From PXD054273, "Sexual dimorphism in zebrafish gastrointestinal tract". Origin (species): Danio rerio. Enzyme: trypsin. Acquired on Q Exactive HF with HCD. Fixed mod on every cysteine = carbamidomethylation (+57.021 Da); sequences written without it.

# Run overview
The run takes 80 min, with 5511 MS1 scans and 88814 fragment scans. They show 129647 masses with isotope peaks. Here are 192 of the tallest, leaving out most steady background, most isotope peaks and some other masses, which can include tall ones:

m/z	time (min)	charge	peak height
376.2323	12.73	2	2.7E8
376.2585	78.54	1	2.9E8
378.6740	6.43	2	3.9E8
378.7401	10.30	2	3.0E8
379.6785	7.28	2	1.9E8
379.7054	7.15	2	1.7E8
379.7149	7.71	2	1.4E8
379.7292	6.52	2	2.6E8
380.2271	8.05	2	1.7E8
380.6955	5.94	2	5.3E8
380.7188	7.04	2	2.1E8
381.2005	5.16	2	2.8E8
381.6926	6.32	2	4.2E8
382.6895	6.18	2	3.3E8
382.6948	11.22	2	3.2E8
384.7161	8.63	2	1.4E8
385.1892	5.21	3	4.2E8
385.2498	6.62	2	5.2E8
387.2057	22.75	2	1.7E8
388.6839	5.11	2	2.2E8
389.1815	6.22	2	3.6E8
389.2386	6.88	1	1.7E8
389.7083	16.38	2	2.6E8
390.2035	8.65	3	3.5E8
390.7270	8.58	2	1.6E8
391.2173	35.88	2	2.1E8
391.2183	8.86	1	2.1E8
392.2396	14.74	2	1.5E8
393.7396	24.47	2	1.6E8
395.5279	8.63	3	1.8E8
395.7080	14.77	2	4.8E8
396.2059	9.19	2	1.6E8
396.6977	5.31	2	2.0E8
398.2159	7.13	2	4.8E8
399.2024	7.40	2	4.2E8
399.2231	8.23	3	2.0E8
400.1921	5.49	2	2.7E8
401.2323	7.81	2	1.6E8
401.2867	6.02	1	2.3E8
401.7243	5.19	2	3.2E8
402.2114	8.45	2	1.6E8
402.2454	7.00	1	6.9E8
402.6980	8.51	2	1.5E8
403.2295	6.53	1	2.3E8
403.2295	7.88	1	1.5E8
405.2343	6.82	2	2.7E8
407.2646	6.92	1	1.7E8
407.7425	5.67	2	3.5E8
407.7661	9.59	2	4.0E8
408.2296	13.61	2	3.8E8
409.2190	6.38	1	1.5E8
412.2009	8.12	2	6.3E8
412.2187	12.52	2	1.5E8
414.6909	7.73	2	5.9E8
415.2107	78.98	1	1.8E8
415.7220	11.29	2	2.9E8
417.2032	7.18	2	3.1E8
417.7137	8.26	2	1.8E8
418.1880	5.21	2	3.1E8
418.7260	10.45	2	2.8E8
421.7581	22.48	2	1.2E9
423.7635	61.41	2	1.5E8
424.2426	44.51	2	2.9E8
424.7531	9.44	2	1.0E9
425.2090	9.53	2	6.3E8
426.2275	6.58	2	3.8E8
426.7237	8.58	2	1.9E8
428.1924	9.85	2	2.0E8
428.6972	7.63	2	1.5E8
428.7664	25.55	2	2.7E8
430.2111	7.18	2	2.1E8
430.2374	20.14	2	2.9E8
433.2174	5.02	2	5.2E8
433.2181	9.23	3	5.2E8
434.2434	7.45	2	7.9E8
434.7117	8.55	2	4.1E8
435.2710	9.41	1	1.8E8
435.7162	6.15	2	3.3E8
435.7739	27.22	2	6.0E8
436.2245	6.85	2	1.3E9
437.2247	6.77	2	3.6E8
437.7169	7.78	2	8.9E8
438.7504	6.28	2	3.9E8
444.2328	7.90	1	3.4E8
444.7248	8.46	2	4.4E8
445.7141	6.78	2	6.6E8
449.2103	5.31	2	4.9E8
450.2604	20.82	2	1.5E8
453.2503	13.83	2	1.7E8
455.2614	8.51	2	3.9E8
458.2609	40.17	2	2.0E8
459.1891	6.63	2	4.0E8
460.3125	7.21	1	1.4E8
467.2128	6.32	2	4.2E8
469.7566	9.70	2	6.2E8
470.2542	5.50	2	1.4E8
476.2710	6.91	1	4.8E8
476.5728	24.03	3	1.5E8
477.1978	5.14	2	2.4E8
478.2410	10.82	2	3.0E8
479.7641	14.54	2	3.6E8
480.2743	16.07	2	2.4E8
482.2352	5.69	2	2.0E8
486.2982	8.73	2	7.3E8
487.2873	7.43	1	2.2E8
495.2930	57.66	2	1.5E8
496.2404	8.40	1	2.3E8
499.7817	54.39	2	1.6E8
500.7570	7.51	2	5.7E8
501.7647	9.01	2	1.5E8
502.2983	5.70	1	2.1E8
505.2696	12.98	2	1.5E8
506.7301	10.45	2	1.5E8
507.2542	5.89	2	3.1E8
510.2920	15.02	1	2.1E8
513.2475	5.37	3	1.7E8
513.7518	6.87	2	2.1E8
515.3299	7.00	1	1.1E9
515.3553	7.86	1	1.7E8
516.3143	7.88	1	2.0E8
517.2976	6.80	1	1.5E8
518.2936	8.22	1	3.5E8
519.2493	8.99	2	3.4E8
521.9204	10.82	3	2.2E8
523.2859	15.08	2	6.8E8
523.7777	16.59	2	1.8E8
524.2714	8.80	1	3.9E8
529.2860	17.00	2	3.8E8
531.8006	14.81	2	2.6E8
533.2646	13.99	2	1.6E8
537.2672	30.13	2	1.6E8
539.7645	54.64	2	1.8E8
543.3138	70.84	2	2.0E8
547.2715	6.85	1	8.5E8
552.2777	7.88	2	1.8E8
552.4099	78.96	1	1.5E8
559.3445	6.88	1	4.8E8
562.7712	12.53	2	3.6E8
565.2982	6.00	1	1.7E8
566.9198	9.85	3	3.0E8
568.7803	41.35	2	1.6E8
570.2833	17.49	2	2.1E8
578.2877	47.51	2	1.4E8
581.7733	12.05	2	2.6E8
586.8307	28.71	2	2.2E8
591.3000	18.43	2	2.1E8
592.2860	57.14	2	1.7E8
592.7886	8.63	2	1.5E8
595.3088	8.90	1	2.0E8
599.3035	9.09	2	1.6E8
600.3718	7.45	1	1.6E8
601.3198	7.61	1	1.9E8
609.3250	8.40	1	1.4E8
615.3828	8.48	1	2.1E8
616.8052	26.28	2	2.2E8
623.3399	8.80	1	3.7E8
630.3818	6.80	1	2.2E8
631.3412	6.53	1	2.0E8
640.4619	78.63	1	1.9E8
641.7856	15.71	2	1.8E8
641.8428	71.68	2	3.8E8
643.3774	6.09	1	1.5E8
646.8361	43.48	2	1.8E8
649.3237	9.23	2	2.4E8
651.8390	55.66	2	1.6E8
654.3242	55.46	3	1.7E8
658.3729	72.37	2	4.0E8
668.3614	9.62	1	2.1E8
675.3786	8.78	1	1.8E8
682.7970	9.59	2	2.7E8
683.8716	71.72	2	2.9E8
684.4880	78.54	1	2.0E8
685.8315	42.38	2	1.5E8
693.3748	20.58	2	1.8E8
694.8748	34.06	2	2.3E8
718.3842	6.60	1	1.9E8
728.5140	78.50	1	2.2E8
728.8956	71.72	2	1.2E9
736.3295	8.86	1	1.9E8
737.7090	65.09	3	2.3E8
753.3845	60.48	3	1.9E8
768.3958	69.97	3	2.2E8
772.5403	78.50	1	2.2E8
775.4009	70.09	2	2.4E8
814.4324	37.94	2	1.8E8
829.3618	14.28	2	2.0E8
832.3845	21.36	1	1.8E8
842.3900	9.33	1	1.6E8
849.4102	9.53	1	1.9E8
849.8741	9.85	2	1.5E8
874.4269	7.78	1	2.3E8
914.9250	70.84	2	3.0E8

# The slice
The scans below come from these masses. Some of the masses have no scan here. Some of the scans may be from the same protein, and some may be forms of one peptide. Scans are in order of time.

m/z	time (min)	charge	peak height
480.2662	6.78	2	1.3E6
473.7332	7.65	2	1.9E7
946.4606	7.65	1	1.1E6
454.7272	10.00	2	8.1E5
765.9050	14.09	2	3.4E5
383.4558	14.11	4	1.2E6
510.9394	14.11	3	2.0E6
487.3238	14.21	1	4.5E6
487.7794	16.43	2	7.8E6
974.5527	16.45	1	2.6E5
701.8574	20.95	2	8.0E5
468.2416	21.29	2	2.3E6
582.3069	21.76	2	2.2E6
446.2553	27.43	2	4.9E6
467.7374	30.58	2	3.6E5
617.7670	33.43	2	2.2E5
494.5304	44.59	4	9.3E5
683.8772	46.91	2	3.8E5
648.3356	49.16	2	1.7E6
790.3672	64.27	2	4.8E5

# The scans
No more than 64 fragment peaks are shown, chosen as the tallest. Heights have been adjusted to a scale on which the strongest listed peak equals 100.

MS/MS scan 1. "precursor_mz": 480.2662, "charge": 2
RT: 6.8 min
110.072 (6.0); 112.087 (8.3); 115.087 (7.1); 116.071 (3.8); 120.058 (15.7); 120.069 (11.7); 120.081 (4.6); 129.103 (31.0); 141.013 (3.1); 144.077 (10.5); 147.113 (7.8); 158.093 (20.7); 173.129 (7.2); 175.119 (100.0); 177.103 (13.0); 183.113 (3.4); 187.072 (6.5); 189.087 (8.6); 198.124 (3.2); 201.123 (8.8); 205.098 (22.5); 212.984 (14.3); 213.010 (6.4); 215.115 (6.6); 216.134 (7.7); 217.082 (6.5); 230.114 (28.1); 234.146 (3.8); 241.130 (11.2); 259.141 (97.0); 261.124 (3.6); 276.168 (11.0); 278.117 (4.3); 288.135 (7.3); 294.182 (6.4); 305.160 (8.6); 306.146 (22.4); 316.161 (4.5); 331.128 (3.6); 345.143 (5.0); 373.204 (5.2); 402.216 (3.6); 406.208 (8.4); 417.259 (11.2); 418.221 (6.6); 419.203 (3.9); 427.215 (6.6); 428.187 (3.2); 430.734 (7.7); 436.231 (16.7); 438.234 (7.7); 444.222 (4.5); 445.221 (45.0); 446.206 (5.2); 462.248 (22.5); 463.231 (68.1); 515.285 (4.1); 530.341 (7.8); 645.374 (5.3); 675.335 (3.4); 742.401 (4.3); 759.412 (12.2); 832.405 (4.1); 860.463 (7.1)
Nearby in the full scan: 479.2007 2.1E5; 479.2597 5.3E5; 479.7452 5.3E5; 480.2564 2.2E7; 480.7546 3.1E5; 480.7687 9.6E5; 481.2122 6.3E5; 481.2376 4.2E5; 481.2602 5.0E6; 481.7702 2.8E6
Candidate peptides:
1. VTNDIGGKR: 0.99
Fragment assignments: 175.119 is y(1) +R | 417.259 is y(4) +GGK | 530.341 is y(5) +I | 645.374 is y(6) +D | 759.412 is y(7) +N | 860.463 is y(8) +T | 430.734 is y(8)++ | 201.123 is b(2) +VT | 158.093 is y(1)-NH3 | 183.113 is b(2)-H2O | 173.129 is a(2) | 331.128 is int. TND | 112.087 is imm. R-NH3

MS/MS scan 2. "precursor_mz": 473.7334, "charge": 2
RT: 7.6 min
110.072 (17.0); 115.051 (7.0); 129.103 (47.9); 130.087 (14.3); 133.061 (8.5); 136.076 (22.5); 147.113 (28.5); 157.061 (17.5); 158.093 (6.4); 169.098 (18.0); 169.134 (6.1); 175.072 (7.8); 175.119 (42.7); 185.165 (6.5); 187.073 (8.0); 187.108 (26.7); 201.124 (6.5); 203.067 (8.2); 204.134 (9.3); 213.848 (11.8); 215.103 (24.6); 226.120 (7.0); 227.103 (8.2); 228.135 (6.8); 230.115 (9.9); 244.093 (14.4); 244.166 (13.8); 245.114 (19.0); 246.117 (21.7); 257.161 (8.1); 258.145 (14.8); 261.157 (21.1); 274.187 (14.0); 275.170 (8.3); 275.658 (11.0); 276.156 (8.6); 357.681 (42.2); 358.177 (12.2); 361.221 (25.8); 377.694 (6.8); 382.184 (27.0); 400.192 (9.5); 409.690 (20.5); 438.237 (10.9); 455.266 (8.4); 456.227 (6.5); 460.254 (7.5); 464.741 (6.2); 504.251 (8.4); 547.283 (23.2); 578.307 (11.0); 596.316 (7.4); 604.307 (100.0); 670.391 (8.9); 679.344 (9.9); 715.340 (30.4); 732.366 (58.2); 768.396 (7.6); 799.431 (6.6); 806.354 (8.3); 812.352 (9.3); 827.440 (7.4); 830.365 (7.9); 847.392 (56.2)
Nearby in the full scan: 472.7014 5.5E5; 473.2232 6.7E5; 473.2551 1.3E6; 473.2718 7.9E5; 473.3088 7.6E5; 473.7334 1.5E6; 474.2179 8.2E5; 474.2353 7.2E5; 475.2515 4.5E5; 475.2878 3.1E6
Candidate peptides:
1. VDQGGESVR: 0.99
Fragment assignments: 175.119 is y(1) +R | 274.187 is y(2) +V | 361.221 is y(3) +S | 547.283 is y(5) +GE | 604.307 is y(6) +G | 732.366 is y(7) +Q | 847.392 is y(8) +D | 215.103 is b(2) +VD | 158.093 is y(1)-NH3 | 257.161 is y(2)-NH3 | 715.340 is y(7)-NH3 | 357.681 is y(7)-H2O++ | 358.177 is y(7)-NH3++ | 830.365 is y(8)-NH3 | 187.108 is a(2) | 115.051 is int. GG | 187.073 is int. GE | 244.093 is int. DQ

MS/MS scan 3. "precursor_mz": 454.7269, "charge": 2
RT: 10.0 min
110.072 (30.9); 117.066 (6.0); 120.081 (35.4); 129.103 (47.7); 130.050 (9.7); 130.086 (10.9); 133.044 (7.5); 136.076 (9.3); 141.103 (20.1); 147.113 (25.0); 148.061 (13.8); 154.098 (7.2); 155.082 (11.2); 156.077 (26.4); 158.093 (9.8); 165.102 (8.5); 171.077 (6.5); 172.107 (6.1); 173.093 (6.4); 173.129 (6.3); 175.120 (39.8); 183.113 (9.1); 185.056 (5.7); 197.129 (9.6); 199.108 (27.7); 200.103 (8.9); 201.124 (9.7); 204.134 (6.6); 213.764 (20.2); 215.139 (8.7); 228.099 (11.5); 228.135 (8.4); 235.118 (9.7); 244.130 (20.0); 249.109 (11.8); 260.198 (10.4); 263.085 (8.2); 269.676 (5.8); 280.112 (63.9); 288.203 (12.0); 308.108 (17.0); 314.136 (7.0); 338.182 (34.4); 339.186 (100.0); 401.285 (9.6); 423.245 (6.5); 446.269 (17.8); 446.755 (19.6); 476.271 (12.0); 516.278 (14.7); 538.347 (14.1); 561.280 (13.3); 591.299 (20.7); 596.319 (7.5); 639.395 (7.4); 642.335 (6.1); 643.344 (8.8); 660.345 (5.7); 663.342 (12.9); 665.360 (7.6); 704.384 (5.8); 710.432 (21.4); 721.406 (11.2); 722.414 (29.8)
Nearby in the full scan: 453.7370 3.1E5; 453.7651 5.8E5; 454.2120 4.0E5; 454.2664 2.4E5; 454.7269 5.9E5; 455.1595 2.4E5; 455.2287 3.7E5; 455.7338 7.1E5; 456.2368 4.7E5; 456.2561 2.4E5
Candidate peptides:
1. HPTPQVTE: 0.60
Fragment assignments: 148.061 is y(1) +E | 249.109 is y(2) +T | 235.118 is b(2) +HP | 561.280 is b(5) +TPQ | 660.345 is b(6) +V | 130.050 is y(1)-H2O | 642.335 is b(6)-H2O | 110.072 is imm. H

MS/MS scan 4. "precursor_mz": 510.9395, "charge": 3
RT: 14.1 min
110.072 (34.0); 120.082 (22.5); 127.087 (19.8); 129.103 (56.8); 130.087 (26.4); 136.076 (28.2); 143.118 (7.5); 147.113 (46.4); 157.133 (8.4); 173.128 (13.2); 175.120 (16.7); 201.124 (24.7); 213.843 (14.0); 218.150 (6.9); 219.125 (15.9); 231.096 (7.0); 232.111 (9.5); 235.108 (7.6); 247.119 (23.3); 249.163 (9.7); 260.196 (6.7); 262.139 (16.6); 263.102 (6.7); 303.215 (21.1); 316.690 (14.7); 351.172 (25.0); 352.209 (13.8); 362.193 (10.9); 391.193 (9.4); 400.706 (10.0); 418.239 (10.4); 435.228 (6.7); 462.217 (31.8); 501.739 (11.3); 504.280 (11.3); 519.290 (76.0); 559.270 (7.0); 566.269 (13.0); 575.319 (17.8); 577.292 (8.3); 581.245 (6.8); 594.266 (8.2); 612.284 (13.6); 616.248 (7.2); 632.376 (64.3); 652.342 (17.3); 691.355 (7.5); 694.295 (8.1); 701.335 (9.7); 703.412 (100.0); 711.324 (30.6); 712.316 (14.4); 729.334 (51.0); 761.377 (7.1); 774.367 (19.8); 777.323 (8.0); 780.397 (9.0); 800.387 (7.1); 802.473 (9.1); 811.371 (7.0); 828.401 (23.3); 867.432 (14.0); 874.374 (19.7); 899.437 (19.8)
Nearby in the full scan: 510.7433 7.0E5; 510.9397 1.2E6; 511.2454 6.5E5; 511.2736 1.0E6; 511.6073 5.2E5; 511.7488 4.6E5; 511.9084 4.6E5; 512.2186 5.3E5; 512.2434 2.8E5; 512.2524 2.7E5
Candidate peptides:
1. LNHGGSYVALTDRK: 0.99
Fragment assignments: 147.113 is y(1) +K | 303.215 is y(2) +R | 418.239 is y(3) +D | 519.290 is y(4) +T | 632.376 is y(5) +L | 316.690 is y(5)++ | 703.412 is y(6) +A | 352.209 is y(6)++ | 802.473 is y(7) +V | 652.342 is y(12)++ | 435.228 is y(12)+++ | 566.269 is b(6) | 729.334 is b(7) +Y | 828.401 is b(8) +V | 899.437 is b(9) +A | 129.103 is y(1)-H2O | 130.087 is y(1)-NH3 | 711.324 is b(7)-H2O | 811.371 is b(8)-NH3 | 701.335 is a(7) | 110.072 is imm. H | 136.076 is imm. Y

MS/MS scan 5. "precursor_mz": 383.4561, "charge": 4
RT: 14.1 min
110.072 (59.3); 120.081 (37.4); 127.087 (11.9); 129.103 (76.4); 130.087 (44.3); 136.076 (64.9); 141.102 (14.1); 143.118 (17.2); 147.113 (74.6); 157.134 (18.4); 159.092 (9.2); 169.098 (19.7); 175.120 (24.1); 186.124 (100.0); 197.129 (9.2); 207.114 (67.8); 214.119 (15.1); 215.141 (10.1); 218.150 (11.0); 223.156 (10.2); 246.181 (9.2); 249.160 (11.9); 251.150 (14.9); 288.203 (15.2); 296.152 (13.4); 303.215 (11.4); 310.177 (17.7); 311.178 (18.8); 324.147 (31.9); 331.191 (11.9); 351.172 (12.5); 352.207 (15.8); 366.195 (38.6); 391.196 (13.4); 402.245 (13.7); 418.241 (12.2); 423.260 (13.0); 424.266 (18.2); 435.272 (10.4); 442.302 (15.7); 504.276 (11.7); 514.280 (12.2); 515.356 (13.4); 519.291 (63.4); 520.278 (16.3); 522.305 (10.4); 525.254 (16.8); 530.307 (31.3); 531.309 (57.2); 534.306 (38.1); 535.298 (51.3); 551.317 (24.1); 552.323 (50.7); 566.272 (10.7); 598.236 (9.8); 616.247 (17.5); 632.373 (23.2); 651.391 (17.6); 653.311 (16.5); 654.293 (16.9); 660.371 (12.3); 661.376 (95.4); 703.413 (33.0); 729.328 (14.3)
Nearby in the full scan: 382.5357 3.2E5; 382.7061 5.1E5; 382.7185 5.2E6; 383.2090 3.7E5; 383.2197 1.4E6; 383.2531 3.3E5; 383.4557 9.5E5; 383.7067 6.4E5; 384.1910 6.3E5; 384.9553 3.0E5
Same neutral mass as scan 4, at another charge and at about the same time. Shared peaks include that scan's b(7), y(1), y(2), y(3), y(4), y(5), y(6) and y(6)++.
Candidate peptides:
1. LNHGGSYVALTDRK: 0.99
Fragment assignments: 147.113 is y(1) +K | 303.215 is y(2) +R | 418.241 is y(3) +D | 519.291 is y(4) +T | 632.373 is y(5) +L | 703.413 is y(6) +A | 352.207 is y(6)++ | 566.272 is b(6) | 729.328 is b(7) +Y | 129.103 is y(1)-H2O | 130.087 is y(1)-NH3 | 110.072 is imm. H | 136.076 is imm. Y

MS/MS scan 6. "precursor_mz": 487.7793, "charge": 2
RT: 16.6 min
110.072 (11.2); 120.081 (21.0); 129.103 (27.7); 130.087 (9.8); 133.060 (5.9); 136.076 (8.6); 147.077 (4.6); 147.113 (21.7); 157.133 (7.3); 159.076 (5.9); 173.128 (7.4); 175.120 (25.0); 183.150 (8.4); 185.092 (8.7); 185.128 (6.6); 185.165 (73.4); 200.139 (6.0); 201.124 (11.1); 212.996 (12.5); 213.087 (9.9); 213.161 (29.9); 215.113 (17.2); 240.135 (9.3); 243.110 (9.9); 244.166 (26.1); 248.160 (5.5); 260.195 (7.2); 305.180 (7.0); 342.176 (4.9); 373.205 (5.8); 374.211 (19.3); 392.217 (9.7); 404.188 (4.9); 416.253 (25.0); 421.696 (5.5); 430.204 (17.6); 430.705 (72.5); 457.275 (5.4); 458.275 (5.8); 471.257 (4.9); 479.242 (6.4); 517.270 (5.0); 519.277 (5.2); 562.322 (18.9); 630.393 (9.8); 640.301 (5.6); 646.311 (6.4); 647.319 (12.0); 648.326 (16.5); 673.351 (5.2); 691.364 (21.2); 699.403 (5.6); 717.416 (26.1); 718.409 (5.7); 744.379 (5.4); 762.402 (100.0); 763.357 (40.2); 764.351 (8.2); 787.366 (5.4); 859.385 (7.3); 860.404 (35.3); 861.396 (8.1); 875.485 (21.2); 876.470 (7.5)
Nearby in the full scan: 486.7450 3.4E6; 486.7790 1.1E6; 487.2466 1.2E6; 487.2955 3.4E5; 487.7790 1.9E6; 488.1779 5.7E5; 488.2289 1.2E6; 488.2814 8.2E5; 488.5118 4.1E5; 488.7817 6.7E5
Candidate peptides:
1. VLAEGLSGTK: 0.99
Fragment assignments: 147.113 is y(1) +K | 248.160 is y(2) +T | 305.180 is y(3) +G | 392.217 is y(4) +S | 562.322 is y(6) +GL | 691.364 is y(7) +E | 762.402 is y(8) +A | 875.485 is y(9) +L | 213.161 is b(2) +VL | 129.103 is y(1)-H2O | 130.087 is y(1)-NH3 | 673.351 is y(7)-H2O | 185.165 is a(2)

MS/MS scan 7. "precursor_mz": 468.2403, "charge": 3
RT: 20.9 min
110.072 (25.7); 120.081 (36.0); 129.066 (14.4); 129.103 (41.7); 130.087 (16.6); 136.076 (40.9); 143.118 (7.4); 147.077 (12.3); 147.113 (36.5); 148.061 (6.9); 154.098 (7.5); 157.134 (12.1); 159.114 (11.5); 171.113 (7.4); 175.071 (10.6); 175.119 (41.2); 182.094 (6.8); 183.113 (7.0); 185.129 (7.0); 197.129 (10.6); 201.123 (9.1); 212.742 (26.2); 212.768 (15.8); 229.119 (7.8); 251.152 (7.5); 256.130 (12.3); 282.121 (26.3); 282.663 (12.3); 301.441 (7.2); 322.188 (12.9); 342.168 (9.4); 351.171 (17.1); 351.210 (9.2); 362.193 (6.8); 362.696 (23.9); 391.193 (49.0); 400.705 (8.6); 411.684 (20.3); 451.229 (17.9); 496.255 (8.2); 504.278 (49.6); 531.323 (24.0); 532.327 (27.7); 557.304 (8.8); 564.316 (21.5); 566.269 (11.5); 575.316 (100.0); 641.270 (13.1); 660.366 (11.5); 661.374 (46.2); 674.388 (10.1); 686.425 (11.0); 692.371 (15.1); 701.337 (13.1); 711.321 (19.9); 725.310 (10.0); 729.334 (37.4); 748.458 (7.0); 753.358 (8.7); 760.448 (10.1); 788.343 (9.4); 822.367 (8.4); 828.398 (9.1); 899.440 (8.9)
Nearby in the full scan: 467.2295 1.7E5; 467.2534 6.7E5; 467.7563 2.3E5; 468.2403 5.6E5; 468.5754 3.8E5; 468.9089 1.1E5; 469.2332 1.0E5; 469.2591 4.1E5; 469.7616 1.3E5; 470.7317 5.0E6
Compared with scan 5, this peptide measures about 128.10 Da lighter. The peaks in common include scan 5's b(6) and b(7). Shifted by that mass: scan 5's y(2) to 175.119 (y(1) here), y(4) to 391.193 (y(3) here), y(5) to 504.278 (y(4) here), y(6) to 575.316 (y(5) here).
Candidate peptides:
1. LNHGGSYVALTDR: 0.99
Fragment assignments: 175.119 is y(1) +R | 391.193 is y(3) +TD | 504.278 is y(4) +L | 575.316 is y(5) +A | 674.388 is y(6) +V | 566.269 is b(6) | 729.334 is b(7) +Y | 828.398 is b(8) +V | 899.440 is b(9) +A | 557.304 is y(5)-H2O | 711.321 is b(7)-H2O | 701.337 is a(7) | 110.072 is imm. H | 136.076 is imm. Y

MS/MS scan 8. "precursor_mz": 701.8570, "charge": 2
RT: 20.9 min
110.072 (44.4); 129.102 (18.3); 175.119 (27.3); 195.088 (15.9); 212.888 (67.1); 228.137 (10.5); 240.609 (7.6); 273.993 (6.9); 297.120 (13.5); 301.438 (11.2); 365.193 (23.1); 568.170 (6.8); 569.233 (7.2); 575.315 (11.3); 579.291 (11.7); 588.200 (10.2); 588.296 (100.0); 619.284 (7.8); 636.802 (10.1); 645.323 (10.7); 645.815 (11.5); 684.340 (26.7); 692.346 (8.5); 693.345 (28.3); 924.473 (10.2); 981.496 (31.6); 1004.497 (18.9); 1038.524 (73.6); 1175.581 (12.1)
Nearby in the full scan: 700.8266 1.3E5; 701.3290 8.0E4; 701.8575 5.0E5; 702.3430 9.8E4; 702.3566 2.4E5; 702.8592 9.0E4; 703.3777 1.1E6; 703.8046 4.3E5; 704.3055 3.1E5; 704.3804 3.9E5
Compared with scan 4, this peptide measures about 128.10 Da lighter. Shifted by that mass, divided by the ion's charge: scan 4's y(2) to 175.119 (y(1) here), y(6) to 575.315 (y(5) here), y(12)++ to 588.296 (y(11)++ here).
Candidate peptides:
1. LNHGGSYVALTDR: 0.99
Fragment assignments: 175.119 is y(1) +R | 575.315 is y(5) | 924.473 is y(8) +SYV | 981.496 is y(9) +G | 1038.524 is y(10) +G | 1175.581 is y(11) +H | 588.296 is y(11)++ | 645.323 is y(12)++ +N | 228.137 is b(2) +LN | 365.193 is b(3) +H | 579.291 is y(11)-H2O++ | 636.802 is y(12)-NH3++ | 693.345 is precursor-NH3++ | 195.088 is int. HG | 110.072 is imm. H

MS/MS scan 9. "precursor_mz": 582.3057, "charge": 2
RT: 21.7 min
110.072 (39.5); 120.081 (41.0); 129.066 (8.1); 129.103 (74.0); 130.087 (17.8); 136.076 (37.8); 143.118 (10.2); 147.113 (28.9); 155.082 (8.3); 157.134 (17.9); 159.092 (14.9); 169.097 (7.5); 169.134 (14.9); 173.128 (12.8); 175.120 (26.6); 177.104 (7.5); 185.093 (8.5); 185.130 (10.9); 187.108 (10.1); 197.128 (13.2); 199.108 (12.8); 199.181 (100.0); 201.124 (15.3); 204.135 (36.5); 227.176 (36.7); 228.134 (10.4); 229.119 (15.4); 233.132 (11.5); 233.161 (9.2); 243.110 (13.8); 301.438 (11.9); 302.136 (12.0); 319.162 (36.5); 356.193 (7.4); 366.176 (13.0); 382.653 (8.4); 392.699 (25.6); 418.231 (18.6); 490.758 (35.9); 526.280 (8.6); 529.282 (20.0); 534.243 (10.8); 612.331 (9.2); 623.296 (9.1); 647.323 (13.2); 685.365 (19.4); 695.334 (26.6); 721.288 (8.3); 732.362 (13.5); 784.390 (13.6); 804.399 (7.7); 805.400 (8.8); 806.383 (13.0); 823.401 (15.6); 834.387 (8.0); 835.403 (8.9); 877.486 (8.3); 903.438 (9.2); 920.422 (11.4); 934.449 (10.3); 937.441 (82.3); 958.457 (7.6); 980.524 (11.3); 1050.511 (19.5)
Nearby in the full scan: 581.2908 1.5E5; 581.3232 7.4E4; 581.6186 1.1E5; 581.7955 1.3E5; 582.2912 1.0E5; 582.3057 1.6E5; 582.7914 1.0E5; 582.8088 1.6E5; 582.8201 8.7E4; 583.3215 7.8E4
Candidate peptides:
1. ILNQNYVN[+0.9840]GK: 0.99
Fragment assignments: 147.113 is y(1) +K | 204.135 is y(2) +G | 319.162 is y(3) +N[+0.9840] | 418.231 is y(4) +V | 695.334 is y(6) +NY | 823.401 is y(7) +Q | 937.441 is y(8) +N | 227.176 is b(2) +IL | 129.103 is y(1)-H2O | 130.087 is y(1)-NH3 | 187.108 is y(2)-NH3 | 302.136 is y(3)-NH3 | 920.422 is y(8)-NH3 | 199.181 is a(2) | 228.134 is int. LN | 243.110 is int. NQ | 356.193 is int. LNQ | 136.076 is imm. Y

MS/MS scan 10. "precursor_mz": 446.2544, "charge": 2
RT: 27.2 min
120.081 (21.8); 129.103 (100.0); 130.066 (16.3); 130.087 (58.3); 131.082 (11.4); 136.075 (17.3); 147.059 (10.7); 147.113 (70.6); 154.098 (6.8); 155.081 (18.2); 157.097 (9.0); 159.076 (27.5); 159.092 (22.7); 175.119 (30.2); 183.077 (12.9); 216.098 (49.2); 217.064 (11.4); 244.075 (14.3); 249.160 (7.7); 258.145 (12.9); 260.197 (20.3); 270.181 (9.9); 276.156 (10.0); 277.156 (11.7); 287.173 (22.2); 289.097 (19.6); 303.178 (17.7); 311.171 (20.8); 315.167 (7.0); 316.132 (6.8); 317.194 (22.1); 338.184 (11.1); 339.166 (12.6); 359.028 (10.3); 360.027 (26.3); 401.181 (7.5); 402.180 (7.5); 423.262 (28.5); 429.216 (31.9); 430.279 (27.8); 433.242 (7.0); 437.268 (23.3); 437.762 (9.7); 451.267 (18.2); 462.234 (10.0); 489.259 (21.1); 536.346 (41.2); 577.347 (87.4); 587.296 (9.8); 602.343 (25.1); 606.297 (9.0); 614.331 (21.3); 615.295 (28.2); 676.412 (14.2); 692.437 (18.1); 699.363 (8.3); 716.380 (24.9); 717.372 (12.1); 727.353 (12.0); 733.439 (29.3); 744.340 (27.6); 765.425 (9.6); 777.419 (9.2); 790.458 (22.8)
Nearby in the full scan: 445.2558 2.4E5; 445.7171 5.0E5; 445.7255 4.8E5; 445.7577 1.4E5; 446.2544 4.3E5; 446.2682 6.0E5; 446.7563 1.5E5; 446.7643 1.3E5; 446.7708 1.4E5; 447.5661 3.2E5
Candidate peptides:
1. TGGVFLAAR: 0.75
2. TGGVFIAAR: 0.20
Fragment assignments (first sequence): 175.119 is y(1) +R | 317.194 is y(3) +AA | 430.279 is y(4) +L | 577.347 is y(5) +F | 676.412 is y(6) +V | 733.439 is y(7) +G | 790.458 is y(8) +G | 159.076 is b(2) +TG | 216.098 is b(3) +G | 315.167 is b(4) +V | 462.234 is b(5) +F | 131.082 is a(2) | 287.173 is a(4) | 120.081 is imm. F

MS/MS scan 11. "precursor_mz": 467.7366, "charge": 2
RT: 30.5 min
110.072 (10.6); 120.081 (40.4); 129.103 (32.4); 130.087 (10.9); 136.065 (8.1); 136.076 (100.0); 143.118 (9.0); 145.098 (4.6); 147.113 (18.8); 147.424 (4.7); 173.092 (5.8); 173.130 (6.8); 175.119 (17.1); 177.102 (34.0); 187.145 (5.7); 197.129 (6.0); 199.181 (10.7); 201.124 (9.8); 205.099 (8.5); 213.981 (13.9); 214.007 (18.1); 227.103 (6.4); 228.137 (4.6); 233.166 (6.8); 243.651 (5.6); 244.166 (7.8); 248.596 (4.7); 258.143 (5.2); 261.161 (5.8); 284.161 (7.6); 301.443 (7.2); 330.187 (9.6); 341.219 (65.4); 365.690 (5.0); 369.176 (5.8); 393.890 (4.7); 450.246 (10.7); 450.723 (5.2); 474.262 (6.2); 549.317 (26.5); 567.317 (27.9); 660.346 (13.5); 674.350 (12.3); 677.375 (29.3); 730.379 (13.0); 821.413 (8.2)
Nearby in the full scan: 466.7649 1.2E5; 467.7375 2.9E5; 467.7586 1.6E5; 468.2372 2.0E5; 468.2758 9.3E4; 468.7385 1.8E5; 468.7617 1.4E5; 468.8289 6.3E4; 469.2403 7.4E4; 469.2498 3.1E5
Candidate peptides:
1. GFYPEPPK: 0.95
Fragment assignments: 147.113 is y(1) +K | 244.166 is y(2) +P | 341.219 is y(3) +P | 567.317 is y(5) +PE | 284.161 is y(5)++ | 730.379 is y(6) +Y | 365.690 is y(6)++ | 205.099 is b(2) +GF | 129.103 is y(1)-H2O | 130.087 is y(1)-NH3 | 177.102 is a(2) | 227.103 is int. PE | 120.081 is imm. F | 136.076 is imm. Y

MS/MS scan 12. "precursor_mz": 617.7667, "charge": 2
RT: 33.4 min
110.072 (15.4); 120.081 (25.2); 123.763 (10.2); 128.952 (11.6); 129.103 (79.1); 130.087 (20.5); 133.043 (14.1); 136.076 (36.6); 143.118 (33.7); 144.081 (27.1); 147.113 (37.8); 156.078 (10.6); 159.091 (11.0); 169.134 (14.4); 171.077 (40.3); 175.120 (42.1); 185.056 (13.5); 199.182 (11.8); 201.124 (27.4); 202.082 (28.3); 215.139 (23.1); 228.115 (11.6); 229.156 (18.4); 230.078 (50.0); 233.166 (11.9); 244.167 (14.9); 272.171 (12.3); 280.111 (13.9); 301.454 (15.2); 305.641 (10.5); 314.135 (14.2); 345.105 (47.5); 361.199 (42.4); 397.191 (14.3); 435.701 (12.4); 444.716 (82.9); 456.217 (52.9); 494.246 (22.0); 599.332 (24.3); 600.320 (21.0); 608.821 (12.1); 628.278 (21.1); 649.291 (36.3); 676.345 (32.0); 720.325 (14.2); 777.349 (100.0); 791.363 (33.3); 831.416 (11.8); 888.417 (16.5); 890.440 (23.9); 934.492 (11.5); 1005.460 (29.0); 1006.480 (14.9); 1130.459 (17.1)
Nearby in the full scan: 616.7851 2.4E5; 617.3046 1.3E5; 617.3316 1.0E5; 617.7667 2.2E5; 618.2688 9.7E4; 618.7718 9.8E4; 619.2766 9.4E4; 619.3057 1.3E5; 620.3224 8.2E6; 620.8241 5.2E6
Candidate peptides:
1. NDDIGAGCWAR: 0.99
Fragment assignments: 175.120 is y(1) +R | 649.291 is y(5) | 720.325 is y(6) +A | 777.349 is y(7) +G | 890.440 is y(8) +I | 1005.460 is y(9) +D | 230.078 is b(2) +ND | 345.105 is b(3) +D | 202.082 is a(2) | 133.043 is imm. C(cam) | 159.091 is imm. W

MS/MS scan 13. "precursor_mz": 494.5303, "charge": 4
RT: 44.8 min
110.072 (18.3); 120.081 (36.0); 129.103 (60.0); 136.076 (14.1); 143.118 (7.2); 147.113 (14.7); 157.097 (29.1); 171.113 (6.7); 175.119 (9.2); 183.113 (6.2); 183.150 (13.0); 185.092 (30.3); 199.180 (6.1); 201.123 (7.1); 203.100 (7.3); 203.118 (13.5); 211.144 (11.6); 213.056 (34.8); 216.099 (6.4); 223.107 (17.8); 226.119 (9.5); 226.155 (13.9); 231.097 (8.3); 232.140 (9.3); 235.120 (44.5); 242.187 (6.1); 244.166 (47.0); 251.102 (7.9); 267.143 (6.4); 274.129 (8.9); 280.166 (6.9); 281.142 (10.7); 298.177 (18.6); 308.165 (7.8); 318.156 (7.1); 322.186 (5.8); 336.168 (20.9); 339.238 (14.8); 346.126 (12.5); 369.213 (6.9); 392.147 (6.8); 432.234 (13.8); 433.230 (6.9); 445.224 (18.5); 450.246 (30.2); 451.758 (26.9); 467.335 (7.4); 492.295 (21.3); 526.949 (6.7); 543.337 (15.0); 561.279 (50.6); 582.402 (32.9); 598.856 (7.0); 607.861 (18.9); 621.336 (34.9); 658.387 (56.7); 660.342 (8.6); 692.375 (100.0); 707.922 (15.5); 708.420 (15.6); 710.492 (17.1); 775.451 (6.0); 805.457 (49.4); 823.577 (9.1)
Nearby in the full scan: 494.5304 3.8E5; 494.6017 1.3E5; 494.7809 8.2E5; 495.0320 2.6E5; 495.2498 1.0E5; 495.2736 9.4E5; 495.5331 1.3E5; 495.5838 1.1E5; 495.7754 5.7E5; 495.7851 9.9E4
Candidate peptides:
1. HPTPQVTEDFLKPIKPK: 0.99
Fragment assignments: 147.113 is y(1) +K | 244.166 is y(2) +P | 582.402 is y(5) +PIK | 710.492 is y(6) +K | 823.577 is y(7) +L | 543.337 is y(9)++ +DF | 607.861 is y(10)++ +E | 658.387 is y(11)++ +T | 707.922 is y(12)++ +V | 235.120 is b(2) +HP | 336.168 is b(3) +T | 561.279 is b(5) +PQ | 281.142 is b(5)++ | 660.342 is b(6) +V | 129.103 is y(1)-H2O | 226.155 is y(2)-H2O | 467.335 is y(4)-H2O | 598.856 is y(10)-H2O++ | 318.156 is b(3)-H2O | 339.238 is int. LKP | 346.126 is int. TED | 392.147 is int. EDF | 110.072 is imm. H | 120.081 is imm. F | 708.420 is y(12)++ isotope
Likely co-fragmented peptide: SPIAEAVFR [z=2] - 175.119 is y(1) | 185.092 is b(2) | 298.177 is b(3) | 322.186 is y(2) | 369.213 is b(4) | 492.295 is y(4) | 621.336 is y(5) | 692.375 is y(6) | 805.457 is y(7)

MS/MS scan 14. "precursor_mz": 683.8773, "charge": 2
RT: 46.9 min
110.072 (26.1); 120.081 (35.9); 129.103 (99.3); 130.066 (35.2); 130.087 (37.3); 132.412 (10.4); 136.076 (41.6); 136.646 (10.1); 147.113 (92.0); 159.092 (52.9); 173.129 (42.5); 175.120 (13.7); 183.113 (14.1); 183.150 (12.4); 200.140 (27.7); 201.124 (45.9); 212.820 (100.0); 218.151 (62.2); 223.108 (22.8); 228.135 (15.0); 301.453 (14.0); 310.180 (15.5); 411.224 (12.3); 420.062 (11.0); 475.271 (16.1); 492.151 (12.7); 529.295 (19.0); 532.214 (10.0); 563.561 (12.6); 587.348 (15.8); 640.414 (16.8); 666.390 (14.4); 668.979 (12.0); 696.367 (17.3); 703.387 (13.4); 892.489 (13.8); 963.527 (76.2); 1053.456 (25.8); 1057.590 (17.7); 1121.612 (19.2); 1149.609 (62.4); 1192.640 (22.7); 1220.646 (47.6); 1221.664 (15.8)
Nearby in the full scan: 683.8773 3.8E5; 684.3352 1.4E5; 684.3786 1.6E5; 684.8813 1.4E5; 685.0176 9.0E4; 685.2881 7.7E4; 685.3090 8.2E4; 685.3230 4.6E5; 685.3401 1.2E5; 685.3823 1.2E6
Candidate peptides:
1. [-17.0265]-QVVTERPVAWAK: 0.99
Fragment assignments: 147.113 is y(1) +K | 218.151 is y(2) +A | 475.271 is y(4) +AW | 1057.590 is y(9) | 529.295 is y(9)++ | 310.180 is b(3) +[-17.0265]-QVV | 411.224 is b(4) +T | 696.367 is b(6) +ER | 892.489 is b(8) +PV | 963.527 is b(9) +A | 1149.609 is b(10) +W | 1220.646 is b(11) +A | 129.103 is y(1)-H2O | 130.087 is y(1)-NH3 | 200.140 is y(2)-H2O | 201.124 is y(2)-NH3 | 183.113 is a(2) | 1121.612 is a(10) | 159.092 is imm. W

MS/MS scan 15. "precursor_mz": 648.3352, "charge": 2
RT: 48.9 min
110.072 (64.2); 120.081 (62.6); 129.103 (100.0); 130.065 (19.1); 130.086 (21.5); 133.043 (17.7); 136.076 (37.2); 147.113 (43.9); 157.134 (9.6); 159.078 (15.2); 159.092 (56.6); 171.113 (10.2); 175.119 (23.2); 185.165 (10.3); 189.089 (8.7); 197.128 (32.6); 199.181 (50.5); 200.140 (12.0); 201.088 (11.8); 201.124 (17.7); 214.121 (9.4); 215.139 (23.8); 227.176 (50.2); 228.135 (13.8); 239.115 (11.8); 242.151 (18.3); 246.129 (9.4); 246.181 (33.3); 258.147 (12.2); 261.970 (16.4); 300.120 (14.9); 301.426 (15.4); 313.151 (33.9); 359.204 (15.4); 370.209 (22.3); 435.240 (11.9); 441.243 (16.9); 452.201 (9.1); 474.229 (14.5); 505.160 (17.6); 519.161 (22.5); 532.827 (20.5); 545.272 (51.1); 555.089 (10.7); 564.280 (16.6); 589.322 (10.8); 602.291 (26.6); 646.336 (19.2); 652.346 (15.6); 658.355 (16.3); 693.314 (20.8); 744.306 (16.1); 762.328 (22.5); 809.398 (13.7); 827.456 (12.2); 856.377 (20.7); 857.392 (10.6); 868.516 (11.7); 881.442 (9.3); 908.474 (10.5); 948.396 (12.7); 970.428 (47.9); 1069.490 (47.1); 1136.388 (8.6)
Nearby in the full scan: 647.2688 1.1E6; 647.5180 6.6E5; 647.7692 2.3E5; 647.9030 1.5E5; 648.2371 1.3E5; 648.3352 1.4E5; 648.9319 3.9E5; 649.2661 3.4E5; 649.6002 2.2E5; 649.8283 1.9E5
Candidate peptides:
1. LLVNYEEPYR: 0.99
Fragment assignments: 175.119 is y(1) +R | 435.240 is y(3) +PY | 564.280 is y(4) +E | 693.314 is y(5) +E | 856.377 is y(6) +Y | 970.428 is y(7) +N | 1069.490 is y(8) +V | 227.176 is b(2) +LL | 199.181 is a(2) | 136.076 is imm. Y

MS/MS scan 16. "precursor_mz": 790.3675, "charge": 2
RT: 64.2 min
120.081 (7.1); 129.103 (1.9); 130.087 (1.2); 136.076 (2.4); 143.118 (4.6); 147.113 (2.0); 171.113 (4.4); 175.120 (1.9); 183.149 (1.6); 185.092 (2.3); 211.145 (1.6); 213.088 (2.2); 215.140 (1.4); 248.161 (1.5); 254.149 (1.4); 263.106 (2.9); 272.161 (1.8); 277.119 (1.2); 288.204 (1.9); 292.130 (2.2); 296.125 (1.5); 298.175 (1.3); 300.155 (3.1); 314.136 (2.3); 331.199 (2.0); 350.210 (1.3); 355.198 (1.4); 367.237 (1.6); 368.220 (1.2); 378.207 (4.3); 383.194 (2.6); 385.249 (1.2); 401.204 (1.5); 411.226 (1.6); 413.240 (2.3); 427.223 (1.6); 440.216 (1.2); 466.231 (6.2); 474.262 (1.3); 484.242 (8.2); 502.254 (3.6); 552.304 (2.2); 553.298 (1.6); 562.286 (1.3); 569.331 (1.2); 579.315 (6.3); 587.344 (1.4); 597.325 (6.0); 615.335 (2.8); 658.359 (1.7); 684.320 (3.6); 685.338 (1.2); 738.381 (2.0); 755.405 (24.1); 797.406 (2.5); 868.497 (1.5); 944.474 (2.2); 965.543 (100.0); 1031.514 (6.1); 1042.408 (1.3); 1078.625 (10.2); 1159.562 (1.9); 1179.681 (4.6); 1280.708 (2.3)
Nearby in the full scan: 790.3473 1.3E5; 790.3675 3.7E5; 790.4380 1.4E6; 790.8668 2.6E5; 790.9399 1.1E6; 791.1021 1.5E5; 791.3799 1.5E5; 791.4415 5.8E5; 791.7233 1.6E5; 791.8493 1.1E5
Candidate peptides:
1. SGFEQSFLSGEYTK: 0.90
Fragment assignments: 147.113 is y(1) +K | 248.161 is y(2) +T | 411.226 is y(3) +Y | 684.320 is y(6) +SGE | 797.406 is y(7) +L | 944.474 is y(8) +F | 1031.514 is y(9) +S | 1159.562 is y(10) +Q | 292.130 is b(3) +SGF | 129.103 is y(1)-H2O | 130.087 is y(1)-NH3 | 120.081 is imm. F | 136.076 is imm. Y

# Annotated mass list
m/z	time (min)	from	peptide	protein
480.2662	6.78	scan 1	VTNDIGGKR	galc
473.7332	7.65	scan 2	VDQGGESVR	galc
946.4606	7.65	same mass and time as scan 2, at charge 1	VDQGGESVR	galc
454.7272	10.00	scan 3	HPTPQVTE (uncertain)	unc93a, if the peptide is right
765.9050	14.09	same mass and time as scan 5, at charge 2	LNHGGSYVALTDRK	galc
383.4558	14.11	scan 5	LNHGGSYVALTDRK	galc
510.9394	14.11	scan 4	LNHGGSYVALTDRK	galc
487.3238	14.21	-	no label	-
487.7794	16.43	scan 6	VLAEGLSGTK	galc
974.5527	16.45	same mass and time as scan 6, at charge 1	VLAEGLSGTK	galc
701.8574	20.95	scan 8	LNHGGSYVALTDR	galc
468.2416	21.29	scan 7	LNHGGSYVALTDR	galc
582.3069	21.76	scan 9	ILNQNYVN[+0.9840]GK	galc
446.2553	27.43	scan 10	TGGVFLAAR (I or L uncertain)	galc
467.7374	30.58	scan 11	GFYPEPPK	galc
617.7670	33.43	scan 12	NDDIGAGCWAR	galc
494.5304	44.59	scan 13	HPTPQVTEDFLKPIKPK	unc93a
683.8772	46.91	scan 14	[-17.0265]-QVVTERPVAWAK	galc
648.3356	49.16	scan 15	LLVNYEEPYR	galc
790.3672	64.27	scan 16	SGFEQSFLSGEYTK	unc93a

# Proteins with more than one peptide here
- Scans 1, 2, 4, 5, 6, 7, 8, 9, 10, 11, 12, 14 and 15: 11 peptides of Galactocerebrosidase (galc, Q5SNX7). These scans cover residues 48-57, 257-277, 341-354, 451-458, 508-519, 549-566 and 583-601 of its 660 residues.
- Scans 13 and 16: 2 peptides of Protein unc-93 homolog A (unc93a, Q5SPF7). These scans cover residues 266-279 and 434-450 of its 465 residues. Scan 3 may belong here too.